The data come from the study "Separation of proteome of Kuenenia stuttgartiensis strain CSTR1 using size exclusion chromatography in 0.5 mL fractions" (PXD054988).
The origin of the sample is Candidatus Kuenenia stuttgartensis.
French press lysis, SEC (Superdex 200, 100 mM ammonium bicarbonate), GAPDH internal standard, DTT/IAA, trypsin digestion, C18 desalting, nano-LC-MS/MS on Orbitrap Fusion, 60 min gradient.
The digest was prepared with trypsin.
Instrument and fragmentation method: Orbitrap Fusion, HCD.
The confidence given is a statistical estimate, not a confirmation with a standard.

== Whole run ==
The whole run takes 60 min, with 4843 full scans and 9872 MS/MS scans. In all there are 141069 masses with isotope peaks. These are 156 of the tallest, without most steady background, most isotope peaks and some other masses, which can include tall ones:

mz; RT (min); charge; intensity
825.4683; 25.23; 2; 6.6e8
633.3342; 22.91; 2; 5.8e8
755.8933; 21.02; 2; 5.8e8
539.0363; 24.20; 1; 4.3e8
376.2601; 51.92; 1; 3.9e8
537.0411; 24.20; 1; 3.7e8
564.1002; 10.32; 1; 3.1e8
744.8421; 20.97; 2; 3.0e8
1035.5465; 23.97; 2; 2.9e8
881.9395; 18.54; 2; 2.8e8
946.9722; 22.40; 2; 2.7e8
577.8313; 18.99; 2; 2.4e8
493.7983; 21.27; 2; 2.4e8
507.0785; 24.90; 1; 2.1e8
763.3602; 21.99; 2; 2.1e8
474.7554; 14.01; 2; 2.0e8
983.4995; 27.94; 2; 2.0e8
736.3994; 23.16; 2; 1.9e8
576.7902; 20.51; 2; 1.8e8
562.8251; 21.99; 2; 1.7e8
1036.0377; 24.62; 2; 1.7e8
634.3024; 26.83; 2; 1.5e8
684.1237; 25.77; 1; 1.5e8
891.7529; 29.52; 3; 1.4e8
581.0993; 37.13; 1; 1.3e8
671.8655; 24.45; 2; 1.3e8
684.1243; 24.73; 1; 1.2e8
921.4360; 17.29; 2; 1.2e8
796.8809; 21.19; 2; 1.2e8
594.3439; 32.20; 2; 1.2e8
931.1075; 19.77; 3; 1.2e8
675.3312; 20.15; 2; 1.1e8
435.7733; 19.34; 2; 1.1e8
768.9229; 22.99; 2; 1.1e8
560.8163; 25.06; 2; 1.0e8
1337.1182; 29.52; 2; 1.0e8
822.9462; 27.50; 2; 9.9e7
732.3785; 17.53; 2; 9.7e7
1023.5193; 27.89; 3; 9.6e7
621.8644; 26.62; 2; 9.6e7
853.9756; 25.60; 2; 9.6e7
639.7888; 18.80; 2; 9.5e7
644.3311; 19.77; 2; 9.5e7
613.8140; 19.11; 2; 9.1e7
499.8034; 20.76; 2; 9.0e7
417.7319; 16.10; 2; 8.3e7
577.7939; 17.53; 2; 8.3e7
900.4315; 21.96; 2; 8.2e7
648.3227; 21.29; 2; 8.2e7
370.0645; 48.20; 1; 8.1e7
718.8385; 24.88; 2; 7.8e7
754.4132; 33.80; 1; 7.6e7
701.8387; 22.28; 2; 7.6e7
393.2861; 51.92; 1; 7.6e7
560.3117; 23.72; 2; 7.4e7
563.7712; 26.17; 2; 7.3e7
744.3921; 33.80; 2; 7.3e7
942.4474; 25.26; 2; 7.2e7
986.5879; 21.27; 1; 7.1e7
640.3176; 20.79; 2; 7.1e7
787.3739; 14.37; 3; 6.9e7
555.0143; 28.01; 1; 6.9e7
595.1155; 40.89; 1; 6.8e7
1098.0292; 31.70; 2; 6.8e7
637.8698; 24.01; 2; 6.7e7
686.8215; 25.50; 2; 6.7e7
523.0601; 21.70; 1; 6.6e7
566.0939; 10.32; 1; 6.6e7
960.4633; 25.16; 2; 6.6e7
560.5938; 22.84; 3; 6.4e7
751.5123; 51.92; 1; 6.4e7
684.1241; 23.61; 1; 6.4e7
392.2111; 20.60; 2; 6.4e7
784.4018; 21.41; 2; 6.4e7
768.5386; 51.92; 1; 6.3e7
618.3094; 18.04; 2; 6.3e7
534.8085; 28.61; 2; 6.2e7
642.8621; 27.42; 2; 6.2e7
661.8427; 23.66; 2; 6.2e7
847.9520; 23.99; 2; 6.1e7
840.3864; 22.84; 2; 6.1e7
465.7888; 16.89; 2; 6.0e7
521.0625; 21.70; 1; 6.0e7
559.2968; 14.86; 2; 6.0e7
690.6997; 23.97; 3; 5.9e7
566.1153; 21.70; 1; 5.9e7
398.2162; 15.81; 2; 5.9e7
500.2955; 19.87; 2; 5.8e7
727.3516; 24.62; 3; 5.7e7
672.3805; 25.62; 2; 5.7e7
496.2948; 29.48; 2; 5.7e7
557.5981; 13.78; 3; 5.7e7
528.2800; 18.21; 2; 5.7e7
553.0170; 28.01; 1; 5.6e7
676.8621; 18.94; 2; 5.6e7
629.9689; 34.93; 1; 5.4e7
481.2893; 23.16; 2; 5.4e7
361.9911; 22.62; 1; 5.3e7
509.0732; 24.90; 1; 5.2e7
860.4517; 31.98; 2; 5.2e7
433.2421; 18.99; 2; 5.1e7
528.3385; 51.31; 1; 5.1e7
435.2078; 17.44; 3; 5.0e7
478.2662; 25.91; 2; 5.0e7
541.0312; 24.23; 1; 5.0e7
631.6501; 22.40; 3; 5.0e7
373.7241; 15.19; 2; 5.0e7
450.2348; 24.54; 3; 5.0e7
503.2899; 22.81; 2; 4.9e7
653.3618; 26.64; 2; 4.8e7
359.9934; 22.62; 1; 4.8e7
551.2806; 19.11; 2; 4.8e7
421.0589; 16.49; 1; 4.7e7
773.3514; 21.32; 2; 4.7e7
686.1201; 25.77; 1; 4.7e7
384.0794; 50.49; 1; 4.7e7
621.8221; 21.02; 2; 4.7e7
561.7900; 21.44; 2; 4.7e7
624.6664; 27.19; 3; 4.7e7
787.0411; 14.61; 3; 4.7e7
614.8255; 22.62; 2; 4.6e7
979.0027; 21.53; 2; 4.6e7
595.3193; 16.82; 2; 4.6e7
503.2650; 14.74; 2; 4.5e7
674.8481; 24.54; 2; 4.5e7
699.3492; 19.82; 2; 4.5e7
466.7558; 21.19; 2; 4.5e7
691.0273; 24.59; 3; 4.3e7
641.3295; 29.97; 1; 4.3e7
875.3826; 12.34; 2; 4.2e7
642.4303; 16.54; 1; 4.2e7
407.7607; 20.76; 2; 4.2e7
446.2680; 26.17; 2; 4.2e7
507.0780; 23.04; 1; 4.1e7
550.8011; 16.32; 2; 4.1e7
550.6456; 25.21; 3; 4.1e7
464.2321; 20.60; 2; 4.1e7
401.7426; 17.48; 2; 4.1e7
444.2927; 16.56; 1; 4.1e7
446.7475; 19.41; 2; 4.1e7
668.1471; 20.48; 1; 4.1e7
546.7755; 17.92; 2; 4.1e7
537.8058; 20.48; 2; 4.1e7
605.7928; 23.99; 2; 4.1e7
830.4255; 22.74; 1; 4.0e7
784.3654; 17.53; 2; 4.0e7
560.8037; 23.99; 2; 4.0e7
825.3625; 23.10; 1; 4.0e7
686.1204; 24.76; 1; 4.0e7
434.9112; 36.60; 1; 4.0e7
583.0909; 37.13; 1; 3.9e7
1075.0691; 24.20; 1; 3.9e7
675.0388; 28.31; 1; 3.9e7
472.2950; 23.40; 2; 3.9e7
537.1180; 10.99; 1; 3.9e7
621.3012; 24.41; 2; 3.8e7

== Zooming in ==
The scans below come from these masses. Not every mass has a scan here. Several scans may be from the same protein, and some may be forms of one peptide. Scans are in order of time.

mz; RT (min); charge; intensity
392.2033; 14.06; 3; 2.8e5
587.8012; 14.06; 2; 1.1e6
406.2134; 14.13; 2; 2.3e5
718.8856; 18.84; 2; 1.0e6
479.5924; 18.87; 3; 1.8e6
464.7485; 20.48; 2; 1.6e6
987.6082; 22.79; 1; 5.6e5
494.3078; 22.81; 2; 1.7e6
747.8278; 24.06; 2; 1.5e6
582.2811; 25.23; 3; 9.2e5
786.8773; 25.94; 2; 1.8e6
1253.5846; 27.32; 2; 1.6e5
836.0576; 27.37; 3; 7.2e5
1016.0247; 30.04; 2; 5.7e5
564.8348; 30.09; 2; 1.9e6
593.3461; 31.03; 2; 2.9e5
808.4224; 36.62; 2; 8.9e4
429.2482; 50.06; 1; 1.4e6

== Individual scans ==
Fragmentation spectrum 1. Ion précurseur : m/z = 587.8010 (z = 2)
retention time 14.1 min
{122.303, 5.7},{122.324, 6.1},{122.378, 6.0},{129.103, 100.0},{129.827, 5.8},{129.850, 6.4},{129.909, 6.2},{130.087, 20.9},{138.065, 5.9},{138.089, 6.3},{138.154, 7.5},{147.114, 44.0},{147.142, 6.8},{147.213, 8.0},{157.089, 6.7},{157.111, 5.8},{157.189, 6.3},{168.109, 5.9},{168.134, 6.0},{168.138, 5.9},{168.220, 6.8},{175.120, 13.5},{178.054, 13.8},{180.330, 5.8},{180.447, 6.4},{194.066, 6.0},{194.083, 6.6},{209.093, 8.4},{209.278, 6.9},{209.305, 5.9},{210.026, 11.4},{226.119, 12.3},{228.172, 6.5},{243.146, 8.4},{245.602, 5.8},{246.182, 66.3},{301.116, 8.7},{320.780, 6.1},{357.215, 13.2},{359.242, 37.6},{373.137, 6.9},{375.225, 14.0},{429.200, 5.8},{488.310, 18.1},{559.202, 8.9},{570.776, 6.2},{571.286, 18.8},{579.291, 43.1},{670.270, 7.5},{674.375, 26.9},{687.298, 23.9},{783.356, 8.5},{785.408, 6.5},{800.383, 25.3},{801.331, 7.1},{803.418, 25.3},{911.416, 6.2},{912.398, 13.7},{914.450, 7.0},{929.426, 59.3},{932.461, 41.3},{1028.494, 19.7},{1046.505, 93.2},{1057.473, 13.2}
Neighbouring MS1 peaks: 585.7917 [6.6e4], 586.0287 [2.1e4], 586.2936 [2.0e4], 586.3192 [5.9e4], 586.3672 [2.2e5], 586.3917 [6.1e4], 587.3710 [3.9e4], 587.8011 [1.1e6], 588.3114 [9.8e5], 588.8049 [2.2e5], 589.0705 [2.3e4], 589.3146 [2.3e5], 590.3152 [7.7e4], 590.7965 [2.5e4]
What each peak is: y_1-18 129.103, y_1-17 130.087, y_1 147.114, b_2-17 226.119, y_2-18 228.172, b_2 243.146, y_2 246.182, y_3-18 357.215, int NEE 373.137, y_3 375.225, int EGEI 429.200, y_4 488.310, prec-17^2 579.291, b_6-17 670.270, y_6 674.375, b_6 687.298, b_7-17 783.356, y_7-18 785.408, b_7 800.383, y_7 803.418, b_8-18 911.416, b_8-17 912.398, y_8-18 914.450, b_8 929.426, y_8 932.461, b_9 1028.494, y_9 1046.505
Putative peptide: KNEEGEIEVK (99%)
From: Exported protein (KsCSTR_36100, A0A6G7GUP0, Kuenenia stuttgartiensis)

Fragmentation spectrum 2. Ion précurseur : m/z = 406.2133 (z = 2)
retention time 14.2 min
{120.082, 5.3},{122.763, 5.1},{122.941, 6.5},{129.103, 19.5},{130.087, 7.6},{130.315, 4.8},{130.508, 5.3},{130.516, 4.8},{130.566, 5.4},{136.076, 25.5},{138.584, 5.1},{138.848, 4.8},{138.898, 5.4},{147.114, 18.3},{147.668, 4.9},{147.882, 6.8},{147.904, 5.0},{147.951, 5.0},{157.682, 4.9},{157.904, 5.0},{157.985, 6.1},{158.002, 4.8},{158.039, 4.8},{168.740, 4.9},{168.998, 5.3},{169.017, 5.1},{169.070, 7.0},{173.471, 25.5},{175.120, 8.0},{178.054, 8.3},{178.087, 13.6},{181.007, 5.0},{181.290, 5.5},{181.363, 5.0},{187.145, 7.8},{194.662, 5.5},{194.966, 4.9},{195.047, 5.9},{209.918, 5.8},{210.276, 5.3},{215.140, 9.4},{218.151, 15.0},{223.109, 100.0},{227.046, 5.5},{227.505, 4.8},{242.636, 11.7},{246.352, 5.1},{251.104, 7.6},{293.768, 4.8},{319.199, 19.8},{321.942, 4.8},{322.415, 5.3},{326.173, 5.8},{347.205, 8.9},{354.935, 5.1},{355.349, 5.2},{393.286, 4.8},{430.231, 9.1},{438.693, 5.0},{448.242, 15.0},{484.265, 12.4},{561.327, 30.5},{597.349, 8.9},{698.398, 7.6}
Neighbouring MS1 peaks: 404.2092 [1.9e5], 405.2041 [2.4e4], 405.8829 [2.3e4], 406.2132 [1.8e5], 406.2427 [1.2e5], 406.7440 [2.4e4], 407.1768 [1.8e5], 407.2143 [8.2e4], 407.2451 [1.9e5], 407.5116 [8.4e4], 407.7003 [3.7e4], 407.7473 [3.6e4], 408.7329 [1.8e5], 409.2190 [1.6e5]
What each peak is: y_1-18 129.103, y_1-17 130.087, Imm-Y 136.076, y_1 147.114, y_2 218.151, a_2 223.109, b_2 251.104, y_3 319.199, y_4-18 430.231, y_4 448.242, y_5 561.327
Putative peptide: SYIETAK (95%)
From: Maltokinase (KsCSTR_14720, A0A6G7GN35, Kuenenia stuttgartiensis)

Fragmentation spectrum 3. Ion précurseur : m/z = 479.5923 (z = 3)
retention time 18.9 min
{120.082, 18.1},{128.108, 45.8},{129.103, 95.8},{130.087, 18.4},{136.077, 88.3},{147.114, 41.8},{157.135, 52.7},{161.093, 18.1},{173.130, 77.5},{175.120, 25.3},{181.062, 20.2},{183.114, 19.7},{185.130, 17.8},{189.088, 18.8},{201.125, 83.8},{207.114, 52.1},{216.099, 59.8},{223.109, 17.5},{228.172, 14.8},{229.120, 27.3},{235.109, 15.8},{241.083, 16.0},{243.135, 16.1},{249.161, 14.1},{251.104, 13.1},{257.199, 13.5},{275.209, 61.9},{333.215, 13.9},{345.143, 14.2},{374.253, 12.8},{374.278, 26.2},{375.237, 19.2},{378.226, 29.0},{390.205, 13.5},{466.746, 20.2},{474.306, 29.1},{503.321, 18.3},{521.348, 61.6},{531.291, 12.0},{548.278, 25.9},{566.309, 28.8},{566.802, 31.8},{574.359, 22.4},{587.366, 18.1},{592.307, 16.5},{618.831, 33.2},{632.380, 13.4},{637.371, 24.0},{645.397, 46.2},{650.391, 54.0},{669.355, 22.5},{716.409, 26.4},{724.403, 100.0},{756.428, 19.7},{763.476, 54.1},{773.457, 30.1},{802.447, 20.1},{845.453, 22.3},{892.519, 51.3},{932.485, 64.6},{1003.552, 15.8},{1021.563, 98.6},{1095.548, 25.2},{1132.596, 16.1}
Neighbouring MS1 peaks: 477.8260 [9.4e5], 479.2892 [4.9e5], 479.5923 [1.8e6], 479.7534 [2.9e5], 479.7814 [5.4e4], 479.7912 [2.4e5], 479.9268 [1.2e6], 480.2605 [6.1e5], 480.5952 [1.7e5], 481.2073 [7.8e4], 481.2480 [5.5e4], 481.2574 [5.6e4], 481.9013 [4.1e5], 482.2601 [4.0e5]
What each peak is: Imm-F 120.082, y_1-18 129.103, y_1-17 130.087, y_1 147.114, a_2 173.130, b_2-18 183.114, b_2 201.125, y_2-18 257.199, y_2 275.209, int SQE 345.143, y_3 374.278, int LEF 390.205, y_4 521.348, y_9-18^2 566.309, y_9-17^2 566.802, y_10^2 618.831, y_5-18 632.380, y_5 650.391, y_11^2 669.355, y_6 763.476, y_7 892.519, y_8-18 1003.552, y_8 1021.563, y_9-17 1132.596
Putative peptide: VTSQEELEFVKK (99%)
From: Agmatinase (KsCSTR_29600, Q1Q5Q5, Kuenenia stuttgartiensis)

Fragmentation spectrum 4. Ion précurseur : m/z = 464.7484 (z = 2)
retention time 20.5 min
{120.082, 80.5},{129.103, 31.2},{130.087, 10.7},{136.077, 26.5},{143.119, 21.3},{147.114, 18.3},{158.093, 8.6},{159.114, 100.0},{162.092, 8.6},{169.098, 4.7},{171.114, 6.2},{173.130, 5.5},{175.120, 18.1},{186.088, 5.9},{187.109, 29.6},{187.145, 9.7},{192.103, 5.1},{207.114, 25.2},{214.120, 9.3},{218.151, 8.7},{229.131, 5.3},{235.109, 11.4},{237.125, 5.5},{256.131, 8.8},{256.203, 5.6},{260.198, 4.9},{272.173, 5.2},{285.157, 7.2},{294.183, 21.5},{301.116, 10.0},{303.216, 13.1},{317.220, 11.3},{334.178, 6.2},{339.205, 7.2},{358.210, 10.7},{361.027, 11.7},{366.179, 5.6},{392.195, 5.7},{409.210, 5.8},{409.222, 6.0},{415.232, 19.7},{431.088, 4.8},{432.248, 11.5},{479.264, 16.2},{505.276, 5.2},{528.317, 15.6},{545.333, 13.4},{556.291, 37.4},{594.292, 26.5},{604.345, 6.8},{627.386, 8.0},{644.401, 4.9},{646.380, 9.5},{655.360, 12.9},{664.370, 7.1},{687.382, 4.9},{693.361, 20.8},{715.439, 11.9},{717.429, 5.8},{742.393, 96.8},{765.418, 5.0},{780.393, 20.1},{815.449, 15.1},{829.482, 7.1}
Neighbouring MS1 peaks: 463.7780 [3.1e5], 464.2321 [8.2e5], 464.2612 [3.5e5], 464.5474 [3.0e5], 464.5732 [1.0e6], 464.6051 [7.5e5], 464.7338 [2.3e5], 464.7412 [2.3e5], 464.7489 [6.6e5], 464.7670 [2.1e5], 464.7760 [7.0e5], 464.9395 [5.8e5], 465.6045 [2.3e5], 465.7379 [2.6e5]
What each peak is: Imm-F 120.082, Imm-Y 136.077, y_1-17 158.093, a_2 159.114, b_2-18 169.098, y_1 175.120, b_2 187.109, y_2-17 229.131, b_3-18 256.131, y_3-17 392.195, y_3 409.222, y_4 556.291, y_5 655.360, y_6 742.393
Putative peptide: SVSVFYAR (99%)
From: Agmatinase (KsCSTR_29600, Q1Q5Q5, Kuenenia stuttgartiensis)
Another precursor seems to contribute: FSVGQDFK [z=2] - y_1 147.114, b_2 235.109, y_2 294.183, b_3 334.178, y_3 409.210, y_5 594.292, y_6 693.361, y_7 780.393

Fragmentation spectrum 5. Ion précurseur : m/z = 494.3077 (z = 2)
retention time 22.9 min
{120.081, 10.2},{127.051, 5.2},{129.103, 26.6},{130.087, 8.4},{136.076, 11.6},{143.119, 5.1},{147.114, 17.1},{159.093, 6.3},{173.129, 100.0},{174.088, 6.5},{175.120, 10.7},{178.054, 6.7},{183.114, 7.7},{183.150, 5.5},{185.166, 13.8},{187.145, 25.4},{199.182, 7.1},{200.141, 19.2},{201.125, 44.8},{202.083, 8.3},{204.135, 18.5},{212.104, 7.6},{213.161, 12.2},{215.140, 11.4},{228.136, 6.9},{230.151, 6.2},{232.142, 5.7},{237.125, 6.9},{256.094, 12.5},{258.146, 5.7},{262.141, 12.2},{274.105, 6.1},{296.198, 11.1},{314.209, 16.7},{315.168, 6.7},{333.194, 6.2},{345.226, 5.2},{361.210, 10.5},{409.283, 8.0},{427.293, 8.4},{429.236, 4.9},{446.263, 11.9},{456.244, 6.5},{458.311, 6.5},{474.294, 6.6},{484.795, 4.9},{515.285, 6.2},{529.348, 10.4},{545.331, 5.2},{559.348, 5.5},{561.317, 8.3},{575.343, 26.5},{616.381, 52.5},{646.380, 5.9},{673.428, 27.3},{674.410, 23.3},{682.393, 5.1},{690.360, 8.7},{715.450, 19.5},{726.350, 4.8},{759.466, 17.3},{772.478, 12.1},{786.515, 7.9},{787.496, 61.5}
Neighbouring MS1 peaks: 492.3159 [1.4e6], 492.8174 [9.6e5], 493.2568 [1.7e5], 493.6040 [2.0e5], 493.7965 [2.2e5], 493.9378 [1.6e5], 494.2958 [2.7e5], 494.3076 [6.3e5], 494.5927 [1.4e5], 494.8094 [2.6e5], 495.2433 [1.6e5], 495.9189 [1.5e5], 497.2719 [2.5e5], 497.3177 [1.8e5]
What each peak is: y_1-18 129.103, y_1-17 130.087, y_1 147.114, a_2 173.129, b_2-18 183.114, b_2 201.125, y_2 262.141, b_3-18 296.198, b_3 314.209, y_3 361.210, int IVTL 427.293, int TLVD 429.236, y_4 474.294, y_5 575.343, y_6 674.410, y_7 787.496
Putative peptide: TVIVTLVDK (99%)
From: Exported protein (KsCSTR_36100, A0A6G7GUP0, Kuenenia stuttgartiensis)

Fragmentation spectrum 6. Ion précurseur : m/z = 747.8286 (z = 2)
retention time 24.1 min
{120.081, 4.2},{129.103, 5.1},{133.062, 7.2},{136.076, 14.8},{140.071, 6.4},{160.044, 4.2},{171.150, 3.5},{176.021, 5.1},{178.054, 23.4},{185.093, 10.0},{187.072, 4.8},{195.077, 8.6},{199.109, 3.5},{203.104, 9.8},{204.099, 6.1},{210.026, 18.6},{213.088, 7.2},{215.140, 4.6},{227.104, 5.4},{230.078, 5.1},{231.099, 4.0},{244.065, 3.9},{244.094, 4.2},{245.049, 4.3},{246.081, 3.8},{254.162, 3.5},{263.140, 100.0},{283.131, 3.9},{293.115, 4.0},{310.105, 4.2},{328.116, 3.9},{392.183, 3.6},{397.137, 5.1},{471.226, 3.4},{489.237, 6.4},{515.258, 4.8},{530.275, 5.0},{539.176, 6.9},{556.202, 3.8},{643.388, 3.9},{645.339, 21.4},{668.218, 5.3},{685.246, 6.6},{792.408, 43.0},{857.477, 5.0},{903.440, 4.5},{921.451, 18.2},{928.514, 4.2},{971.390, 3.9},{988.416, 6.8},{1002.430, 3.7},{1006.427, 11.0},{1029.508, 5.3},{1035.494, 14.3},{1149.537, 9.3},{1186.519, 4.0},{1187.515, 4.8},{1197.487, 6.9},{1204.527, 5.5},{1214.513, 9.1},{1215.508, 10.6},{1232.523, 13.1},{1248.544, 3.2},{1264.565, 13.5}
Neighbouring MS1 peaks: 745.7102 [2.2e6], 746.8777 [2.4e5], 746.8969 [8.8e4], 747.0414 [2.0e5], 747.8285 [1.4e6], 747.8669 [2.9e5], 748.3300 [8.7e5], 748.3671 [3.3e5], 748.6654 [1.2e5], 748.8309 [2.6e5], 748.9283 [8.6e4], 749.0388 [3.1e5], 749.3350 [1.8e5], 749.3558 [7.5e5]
What each peak is: Imm-F 120.081, int PE-28 199.109, a_2 203.104, b_2-18 213.088, int PE 227.104, int DN 230.078, b_2 231.099, int NE 244.094, int RP 254.162, y_2 263.140, b_3-18 328.116, y_3 392.183, y_4-18 471.226, y_4 489.237, int EFRP 530.275, b_5-18 556.202, y_5 645.339, b_6-18 685.246, y_6 792.408, y_7-18 903.440, y_7 921.451, b_8-18 988.416, b_8 1006.427, y_8 1035.494, y_9 1149.537, a_10 1204.527, b_10-18 1214.513, b_10-18 isotope 1215.508, b_10 1232.523, y_10 1264.565
Putative peptide: ETDNNEFRPEPF (99%)
From: Maltokinase (KsCSTR_14720, A0A6G7GN35, Kuenenia stuttgartiensis)

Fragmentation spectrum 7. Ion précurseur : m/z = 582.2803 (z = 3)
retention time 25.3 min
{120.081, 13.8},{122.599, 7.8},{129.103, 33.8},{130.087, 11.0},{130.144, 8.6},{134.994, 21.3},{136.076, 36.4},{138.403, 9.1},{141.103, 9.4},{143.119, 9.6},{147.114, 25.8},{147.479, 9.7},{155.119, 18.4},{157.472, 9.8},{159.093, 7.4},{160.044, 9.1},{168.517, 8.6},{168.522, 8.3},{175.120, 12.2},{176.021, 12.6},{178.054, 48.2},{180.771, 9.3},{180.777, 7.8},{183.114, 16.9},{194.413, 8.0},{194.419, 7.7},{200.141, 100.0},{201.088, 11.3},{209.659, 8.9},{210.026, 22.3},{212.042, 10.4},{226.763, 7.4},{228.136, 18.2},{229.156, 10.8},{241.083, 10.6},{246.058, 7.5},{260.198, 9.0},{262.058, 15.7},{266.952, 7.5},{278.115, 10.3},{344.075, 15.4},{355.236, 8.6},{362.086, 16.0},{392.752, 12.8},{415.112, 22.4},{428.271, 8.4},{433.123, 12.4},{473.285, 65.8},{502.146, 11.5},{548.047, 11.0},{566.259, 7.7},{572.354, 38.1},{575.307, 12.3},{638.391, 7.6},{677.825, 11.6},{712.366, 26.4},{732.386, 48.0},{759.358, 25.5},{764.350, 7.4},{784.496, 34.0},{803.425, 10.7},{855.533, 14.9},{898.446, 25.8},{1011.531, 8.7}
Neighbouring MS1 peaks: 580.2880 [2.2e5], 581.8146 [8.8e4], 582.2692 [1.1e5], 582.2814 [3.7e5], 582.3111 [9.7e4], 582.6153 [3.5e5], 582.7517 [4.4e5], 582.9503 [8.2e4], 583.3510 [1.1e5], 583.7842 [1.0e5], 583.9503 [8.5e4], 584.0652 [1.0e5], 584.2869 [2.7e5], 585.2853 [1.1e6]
What each peak is: y_1-18 129.103, y_1-17 130.087, Imm-Y 136.076, y_1 147.114, Imm-W 159.093, a_2 200.141, b_2 228.136, y_2 260.198, y_5 575.307, y_11^2 677.825, y_6 712.366, y_12^2 759.358, y_7 898.446, y_8 1011.531
Putative peptide: NIYNNDLWHDEALK (99%)
From: Agmatinase (KsCSTR_29600, Q1Q5Q5, Kuenenia stuttgartiensis)

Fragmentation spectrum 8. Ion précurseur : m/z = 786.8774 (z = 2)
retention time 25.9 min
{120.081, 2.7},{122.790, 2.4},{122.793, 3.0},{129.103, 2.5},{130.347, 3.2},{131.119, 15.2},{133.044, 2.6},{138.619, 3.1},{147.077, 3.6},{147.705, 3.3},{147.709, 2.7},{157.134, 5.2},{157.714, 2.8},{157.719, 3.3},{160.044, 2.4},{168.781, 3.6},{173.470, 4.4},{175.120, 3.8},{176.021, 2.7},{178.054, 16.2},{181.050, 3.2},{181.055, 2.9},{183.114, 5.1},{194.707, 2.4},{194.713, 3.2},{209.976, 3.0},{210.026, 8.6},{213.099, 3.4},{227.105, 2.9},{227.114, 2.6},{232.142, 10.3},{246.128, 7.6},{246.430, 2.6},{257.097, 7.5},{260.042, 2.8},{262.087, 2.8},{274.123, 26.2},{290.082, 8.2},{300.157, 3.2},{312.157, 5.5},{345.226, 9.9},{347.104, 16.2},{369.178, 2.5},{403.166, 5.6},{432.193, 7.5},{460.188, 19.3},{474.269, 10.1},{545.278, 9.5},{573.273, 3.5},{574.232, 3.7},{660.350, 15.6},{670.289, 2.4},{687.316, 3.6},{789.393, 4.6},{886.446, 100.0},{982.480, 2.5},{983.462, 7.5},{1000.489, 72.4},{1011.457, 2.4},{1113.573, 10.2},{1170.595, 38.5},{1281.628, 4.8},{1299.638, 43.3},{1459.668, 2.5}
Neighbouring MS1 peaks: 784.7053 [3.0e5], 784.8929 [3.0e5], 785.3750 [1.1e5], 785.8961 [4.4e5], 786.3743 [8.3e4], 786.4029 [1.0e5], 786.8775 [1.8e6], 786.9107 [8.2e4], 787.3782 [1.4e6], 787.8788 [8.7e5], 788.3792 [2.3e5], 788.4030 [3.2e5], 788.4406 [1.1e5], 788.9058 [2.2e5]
What each peak is: Imm-C(cam) 133.044, y_1 175.120, int PE 227.105, y_2 232.142, a_2 246.128, int C(+57.02)E-28 262.087, b_2 274.123, int C(+57.02)E 290.082, int EGI 300.157, y_3 345.226, int C(+57.02)EG 347.104, b_3 403.166, a_4 432.193, b_4 460.188, y_4 474.269, a_5 545.278, b_5 573.273, y_5 660.350, b_6-17 670.289, b_6 687.316, y_6 789.393, y_7 886.446, y_8-18 982.480, y_8-17 983.462, y_8 1000.489, y_9 1113.573, y_10 1170.595, y_11-18 1281.628, y_11 1299.638, y_12 1459.668
Putative peptide: LC(+57.02)EGINPEWEIGR (99%)
From: Maltokinase (KsCSTR_14720, A0A6G7GN35, Kuenenia stuttgartiensis)

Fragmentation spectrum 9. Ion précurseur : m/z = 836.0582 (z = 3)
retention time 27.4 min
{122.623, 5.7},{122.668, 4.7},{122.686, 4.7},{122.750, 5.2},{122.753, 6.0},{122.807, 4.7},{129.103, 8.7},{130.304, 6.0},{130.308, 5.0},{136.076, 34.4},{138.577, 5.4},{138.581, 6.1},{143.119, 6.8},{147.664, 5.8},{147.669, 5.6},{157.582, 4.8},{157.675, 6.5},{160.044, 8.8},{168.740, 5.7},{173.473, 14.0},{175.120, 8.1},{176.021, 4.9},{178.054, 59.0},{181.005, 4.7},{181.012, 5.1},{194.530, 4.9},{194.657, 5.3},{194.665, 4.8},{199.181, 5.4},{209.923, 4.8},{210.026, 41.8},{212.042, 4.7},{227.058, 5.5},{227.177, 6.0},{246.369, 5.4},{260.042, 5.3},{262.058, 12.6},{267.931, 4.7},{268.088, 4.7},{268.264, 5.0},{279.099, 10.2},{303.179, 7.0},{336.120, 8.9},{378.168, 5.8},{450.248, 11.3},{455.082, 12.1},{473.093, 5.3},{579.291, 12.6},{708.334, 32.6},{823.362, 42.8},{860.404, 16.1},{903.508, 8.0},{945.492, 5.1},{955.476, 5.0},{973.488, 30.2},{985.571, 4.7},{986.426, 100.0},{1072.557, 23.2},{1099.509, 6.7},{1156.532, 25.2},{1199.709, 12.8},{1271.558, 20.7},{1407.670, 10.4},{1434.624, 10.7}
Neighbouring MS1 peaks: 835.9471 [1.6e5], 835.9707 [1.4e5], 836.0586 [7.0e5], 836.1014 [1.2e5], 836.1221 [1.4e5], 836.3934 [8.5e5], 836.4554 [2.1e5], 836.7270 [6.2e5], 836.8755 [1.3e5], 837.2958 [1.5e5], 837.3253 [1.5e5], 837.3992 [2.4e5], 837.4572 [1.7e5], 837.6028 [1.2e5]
What each peak is: Imm-Y 136.076, y_1 175.120, int YD 279.099, y_2 303.179, int YDG 336.120, int VYD 378.168, y_3 450.248, y_4 579.291, y_5 708.334, y_6 823.362, b_8 860.404, a_9 945.492, b_9-18 955.476, b_9 973.488, y_7 986.426, b_10 1072.557, y_8 1099.509, y_9 1156.532, y_10 1271.558, b_13 1407.670, y_11 1434.624
Putative peptide: LKTDDTEGIVYDGIYDEEFQR (99%)
From: Maltokinase (KsCSTR_14720, A0A6G7GN35, Kuenenia stuttgartiensis)

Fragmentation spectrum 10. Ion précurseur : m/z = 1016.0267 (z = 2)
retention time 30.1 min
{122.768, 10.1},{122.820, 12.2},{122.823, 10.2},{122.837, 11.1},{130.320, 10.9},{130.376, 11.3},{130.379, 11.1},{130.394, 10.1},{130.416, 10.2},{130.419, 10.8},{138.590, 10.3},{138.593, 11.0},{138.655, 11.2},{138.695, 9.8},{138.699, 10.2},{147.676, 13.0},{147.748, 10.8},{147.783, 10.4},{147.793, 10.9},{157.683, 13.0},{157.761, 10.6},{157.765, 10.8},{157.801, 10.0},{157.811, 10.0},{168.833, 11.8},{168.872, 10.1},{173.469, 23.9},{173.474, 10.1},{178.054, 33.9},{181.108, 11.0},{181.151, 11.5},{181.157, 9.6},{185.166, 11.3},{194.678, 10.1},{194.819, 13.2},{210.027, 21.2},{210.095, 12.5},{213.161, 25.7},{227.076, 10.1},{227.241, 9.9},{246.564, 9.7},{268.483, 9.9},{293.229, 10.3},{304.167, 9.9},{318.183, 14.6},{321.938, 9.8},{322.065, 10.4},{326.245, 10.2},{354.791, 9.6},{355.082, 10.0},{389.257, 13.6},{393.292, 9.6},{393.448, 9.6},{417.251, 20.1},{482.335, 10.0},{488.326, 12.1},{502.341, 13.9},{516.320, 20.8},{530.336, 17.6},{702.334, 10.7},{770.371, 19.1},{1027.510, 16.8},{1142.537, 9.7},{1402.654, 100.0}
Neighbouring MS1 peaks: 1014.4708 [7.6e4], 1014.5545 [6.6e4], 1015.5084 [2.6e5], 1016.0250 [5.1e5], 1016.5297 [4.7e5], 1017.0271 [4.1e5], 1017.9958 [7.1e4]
What each peak is: a_2 185.166, b_2 213.161, int FGV 304.167, int LFG 318.183, b_3 326.245, int LFGV 417.251, a_5 502.341, b_5 530.336, y_7 770.371, y_10 1027.510, y_11 1142.537, y_13 1402.654
Putative peptide: VILFGVPYDGTVSYQSGTK (90%)
From: Agmatinase (KsCSTR_29600, Q1Q5Q5, Kuenenia stuttgartiensis)

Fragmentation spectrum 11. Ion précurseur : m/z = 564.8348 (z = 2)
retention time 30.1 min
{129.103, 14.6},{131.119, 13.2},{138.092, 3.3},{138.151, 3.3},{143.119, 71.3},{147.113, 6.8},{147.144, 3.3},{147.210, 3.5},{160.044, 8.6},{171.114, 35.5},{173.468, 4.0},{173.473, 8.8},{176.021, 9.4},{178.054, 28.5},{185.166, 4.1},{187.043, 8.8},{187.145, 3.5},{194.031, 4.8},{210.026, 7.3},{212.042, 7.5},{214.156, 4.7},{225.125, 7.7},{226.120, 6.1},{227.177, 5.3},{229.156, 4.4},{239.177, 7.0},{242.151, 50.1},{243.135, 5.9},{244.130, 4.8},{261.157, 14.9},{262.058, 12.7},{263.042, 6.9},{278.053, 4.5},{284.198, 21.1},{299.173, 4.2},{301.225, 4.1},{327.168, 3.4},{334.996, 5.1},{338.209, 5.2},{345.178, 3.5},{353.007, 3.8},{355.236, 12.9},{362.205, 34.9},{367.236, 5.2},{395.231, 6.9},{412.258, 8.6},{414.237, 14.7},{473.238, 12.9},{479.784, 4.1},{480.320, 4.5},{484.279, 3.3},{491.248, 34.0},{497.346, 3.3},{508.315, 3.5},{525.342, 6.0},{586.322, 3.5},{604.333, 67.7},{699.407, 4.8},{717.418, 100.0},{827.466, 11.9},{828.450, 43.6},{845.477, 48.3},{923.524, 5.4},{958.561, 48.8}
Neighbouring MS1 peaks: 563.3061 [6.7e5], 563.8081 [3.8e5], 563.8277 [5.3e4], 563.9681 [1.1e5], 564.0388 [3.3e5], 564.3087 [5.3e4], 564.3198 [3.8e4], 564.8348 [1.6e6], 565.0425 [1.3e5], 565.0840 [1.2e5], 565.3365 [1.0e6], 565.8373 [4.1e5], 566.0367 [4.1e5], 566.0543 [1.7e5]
What each peak is: y_1-18 129.103, a_2 143.119, y_1 147.113, b_2 171.114, int LQ-28 214.156, int LE-18 225.125, int IL 227.177, int LQ 242.151, int LE 243.135, y_2-17 244.130, y_2 261.157, b_3 284.198, y_3-17 345.178, int ILQ 355.236, y_3 362.205, b_4-17 395.231, b_4 412.258, y_7-18^2 414.237, y_4-18 473.238, y_8^2 479.784, int QLLE 484.279, y_4 491.248, a_5 497.346, b_5-17 508.315, b_5 525.342, y_5-18 586.322, y_5 604.333, y_6-18 699.407, y_6 717.418, y_7-18 827.466, y_7-17 828.450, y_7 845.477, y_8 958.561
Putative peptide: GILQLLETNK (99%)
From: Maltokinase (KsCSTR_14720, A0A6G7GN35, Kuenenia stuttgartiensis)

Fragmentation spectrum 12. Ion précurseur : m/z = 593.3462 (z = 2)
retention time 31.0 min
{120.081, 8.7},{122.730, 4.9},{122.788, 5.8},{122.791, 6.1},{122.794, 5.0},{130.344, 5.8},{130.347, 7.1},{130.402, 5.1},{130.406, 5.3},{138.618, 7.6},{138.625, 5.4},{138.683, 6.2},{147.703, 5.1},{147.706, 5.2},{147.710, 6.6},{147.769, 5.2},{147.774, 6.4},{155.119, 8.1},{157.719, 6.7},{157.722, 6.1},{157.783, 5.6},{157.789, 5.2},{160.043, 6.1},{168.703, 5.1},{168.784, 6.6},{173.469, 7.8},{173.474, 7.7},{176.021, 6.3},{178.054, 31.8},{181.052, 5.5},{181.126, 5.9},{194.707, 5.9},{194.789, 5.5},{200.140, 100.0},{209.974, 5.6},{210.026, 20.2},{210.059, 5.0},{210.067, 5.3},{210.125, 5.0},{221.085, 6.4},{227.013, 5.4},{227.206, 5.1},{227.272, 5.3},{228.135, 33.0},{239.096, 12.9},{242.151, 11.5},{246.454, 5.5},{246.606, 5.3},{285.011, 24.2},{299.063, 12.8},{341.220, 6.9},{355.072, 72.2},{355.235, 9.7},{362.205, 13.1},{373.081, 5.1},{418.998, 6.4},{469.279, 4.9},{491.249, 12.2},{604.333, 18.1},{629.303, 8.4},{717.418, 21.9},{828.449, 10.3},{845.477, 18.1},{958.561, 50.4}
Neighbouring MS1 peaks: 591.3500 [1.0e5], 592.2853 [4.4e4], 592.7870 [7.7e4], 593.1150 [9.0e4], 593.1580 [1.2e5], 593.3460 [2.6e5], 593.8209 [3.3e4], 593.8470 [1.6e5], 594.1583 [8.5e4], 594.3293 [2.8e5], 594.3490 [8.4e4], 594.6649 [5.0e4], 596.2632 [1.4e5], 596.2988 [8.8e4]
Relative to scan 11, the neutral mass is about 57.02 Da heavier. Recurring here: scan 11's y_3, y_4, y_5, y_6, y_7 and y_8. Moved by the same mass: scan 11's b_2 to 228.135, b_3 to 341.220, b_4 to 469.279.
What each peak is: a_2 200.140, b_2-18 210.125, b_2 228.135, b_3 341.220, int ILQ 355.235, y_3 362.205, b_4 469.279, y_4 491.249, y_5 604.333, y_6 717.418, y_7-17 828.449, y_7 845.477, y_8 958.561
Putative peptide: (+57.02)-GILQLLETNK (65%); else something unlisted (35%)
From: Maltokinase (KsCSTR_14720, A0A6G7GN35, Kuenenia stuttgartiensis), if the peptide is right

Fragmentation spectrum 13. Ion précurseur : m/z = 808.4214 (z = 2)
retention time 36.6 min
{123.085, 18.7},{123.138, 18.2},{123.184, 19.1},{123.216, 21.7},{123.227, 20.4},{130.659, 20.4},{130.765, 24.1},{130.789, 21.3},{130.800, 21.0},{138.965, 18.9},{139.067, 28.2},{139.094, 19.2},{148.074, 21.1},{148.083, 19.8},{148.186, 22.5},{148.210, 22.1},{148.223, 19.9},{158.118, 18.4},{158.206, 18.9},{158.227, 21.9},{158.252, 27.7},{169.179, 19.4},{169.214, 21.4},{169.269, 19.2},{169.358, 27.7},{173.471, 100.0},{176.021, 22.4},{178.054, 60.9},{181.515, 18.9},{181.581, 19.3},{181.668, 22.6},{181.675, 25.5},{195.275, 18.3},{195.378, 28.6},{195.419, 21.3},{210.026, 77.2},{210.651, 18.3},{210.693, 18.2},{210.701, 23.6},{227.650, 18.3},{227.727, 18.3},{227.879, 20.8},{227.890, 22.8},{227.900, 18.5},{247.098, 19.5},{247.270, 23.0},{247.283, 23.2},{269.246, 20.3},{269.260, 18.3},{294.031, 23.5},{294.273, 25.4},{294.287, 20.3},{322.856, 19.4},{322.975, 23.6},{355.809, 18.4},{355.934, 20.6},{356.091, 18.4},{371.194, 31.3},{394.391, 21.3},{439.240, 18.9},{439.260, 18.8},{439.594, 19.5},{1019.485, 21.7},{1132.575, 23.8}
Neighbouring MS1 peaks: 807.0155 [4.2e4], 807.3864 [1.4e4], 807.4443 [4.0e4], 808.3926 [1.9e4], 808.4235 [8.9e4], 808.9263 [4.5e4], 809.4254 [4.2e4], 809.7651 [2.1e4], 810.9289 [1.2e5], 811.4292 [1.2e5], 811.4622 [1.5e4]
What each peak is: b_3 371.194, y_9 1019.485, y_10 1132.575
Putative peptide: IEQILSEFFSFAGK (50%); else something unlisted (50%)
From: Putative small heat shock protein (hsp, Q1PXW2, Kuenenia stuttgartiensis), if the peptide is right

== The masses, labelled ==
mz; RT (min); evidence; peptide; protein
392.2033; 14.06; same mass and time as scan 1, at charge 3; KNEEGEIEVK; Exported protein (A0A6G7GUP0)
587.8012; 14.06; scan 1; KNEEGEIEVK; Exported protein (A0A6G7GUP0)
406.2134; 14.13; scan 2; SYIETAK; Maltokinase (A0A6G7GN35)
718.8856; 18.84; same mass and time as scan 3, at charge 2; VTSQEELEFVKK; Agmatinase (Q1Q5Q5)
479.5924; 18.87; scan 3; VTSQEELEFVKK; Agmatinase (Q1Q5Q5)
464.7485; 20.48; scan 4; SVSVFYAR; Agmatinase (Q1Q5Q5)
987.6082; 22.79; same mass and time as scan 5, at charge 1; TVIVTLVDK; Exported protein (A0A6G7GUP0)
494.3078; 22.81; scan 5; TVIVTLVDK; Exported protein (A0A6G7GUP0)
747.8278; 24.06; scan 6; ETDNNEFRPEPF; Maltokinase (A0A6G7GN35)
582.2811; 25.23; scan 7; NIYNNDLWHDEALK; Agmatinase (Q1Q5Q5)
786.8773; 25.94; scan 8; LC(+57.02)EGINPEWEIGR; Maltokinase (A0A6G7GN35)
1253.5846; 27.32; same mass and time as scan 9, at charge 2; LKTDDTEGIVYDGIYDEEFQR; Maltokinase (A0A6G7GN35)
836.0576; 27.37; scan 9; LKTDDTEGIVYDGIYDEEFQR; Maltokinase (A0A6G7GN35)
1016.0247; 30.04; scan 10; VILFGVPYDGTVSYQSGTK; Agmatinase (Q1Q5Q5)
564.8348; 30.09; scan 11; GILQLLETNK; Maltokinase (A0A6G7GN35)
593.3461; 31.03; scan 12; (+57.02)-GILQLLETNK (uncertain); Maltokinase (A0A6G7GN35), if the peptide is right
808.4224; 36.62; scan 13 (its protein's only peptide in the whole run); IEQILSEFFSFAGK (only a guess); hsp, if the peptide is right (rests on one peptide)
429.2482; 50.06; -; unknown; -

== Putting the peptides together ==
- Scans 1 and 5: 2 peptides of Exported protein (KsCSTR_36100, A0A6G7GUP0, Kuenenia stuttgartiensis). These scans cover residues 100-109 and 267-275 of its 342 residues.
- Scans 2, 6, 8, 9 and 11: 5 peptides of Maltokinase (KsCSTR_14720, A0A6G7GN35, Kuenenia stuttgartiensis). These scans cover residues 669-689, 755-767, 883-894, 1050-1056 and 1101-1110 of its 1110 residues. Scan 12 may belong here too.
- Scans 3, 4, 7 and 10: 4 peptides of Agmatinase (KsCSTR_29600, Q1Q5Q5, Kuenenia stuttgartiensis). These scans cover residues 34-52, 184-195 and 199-220 of its 307 residues.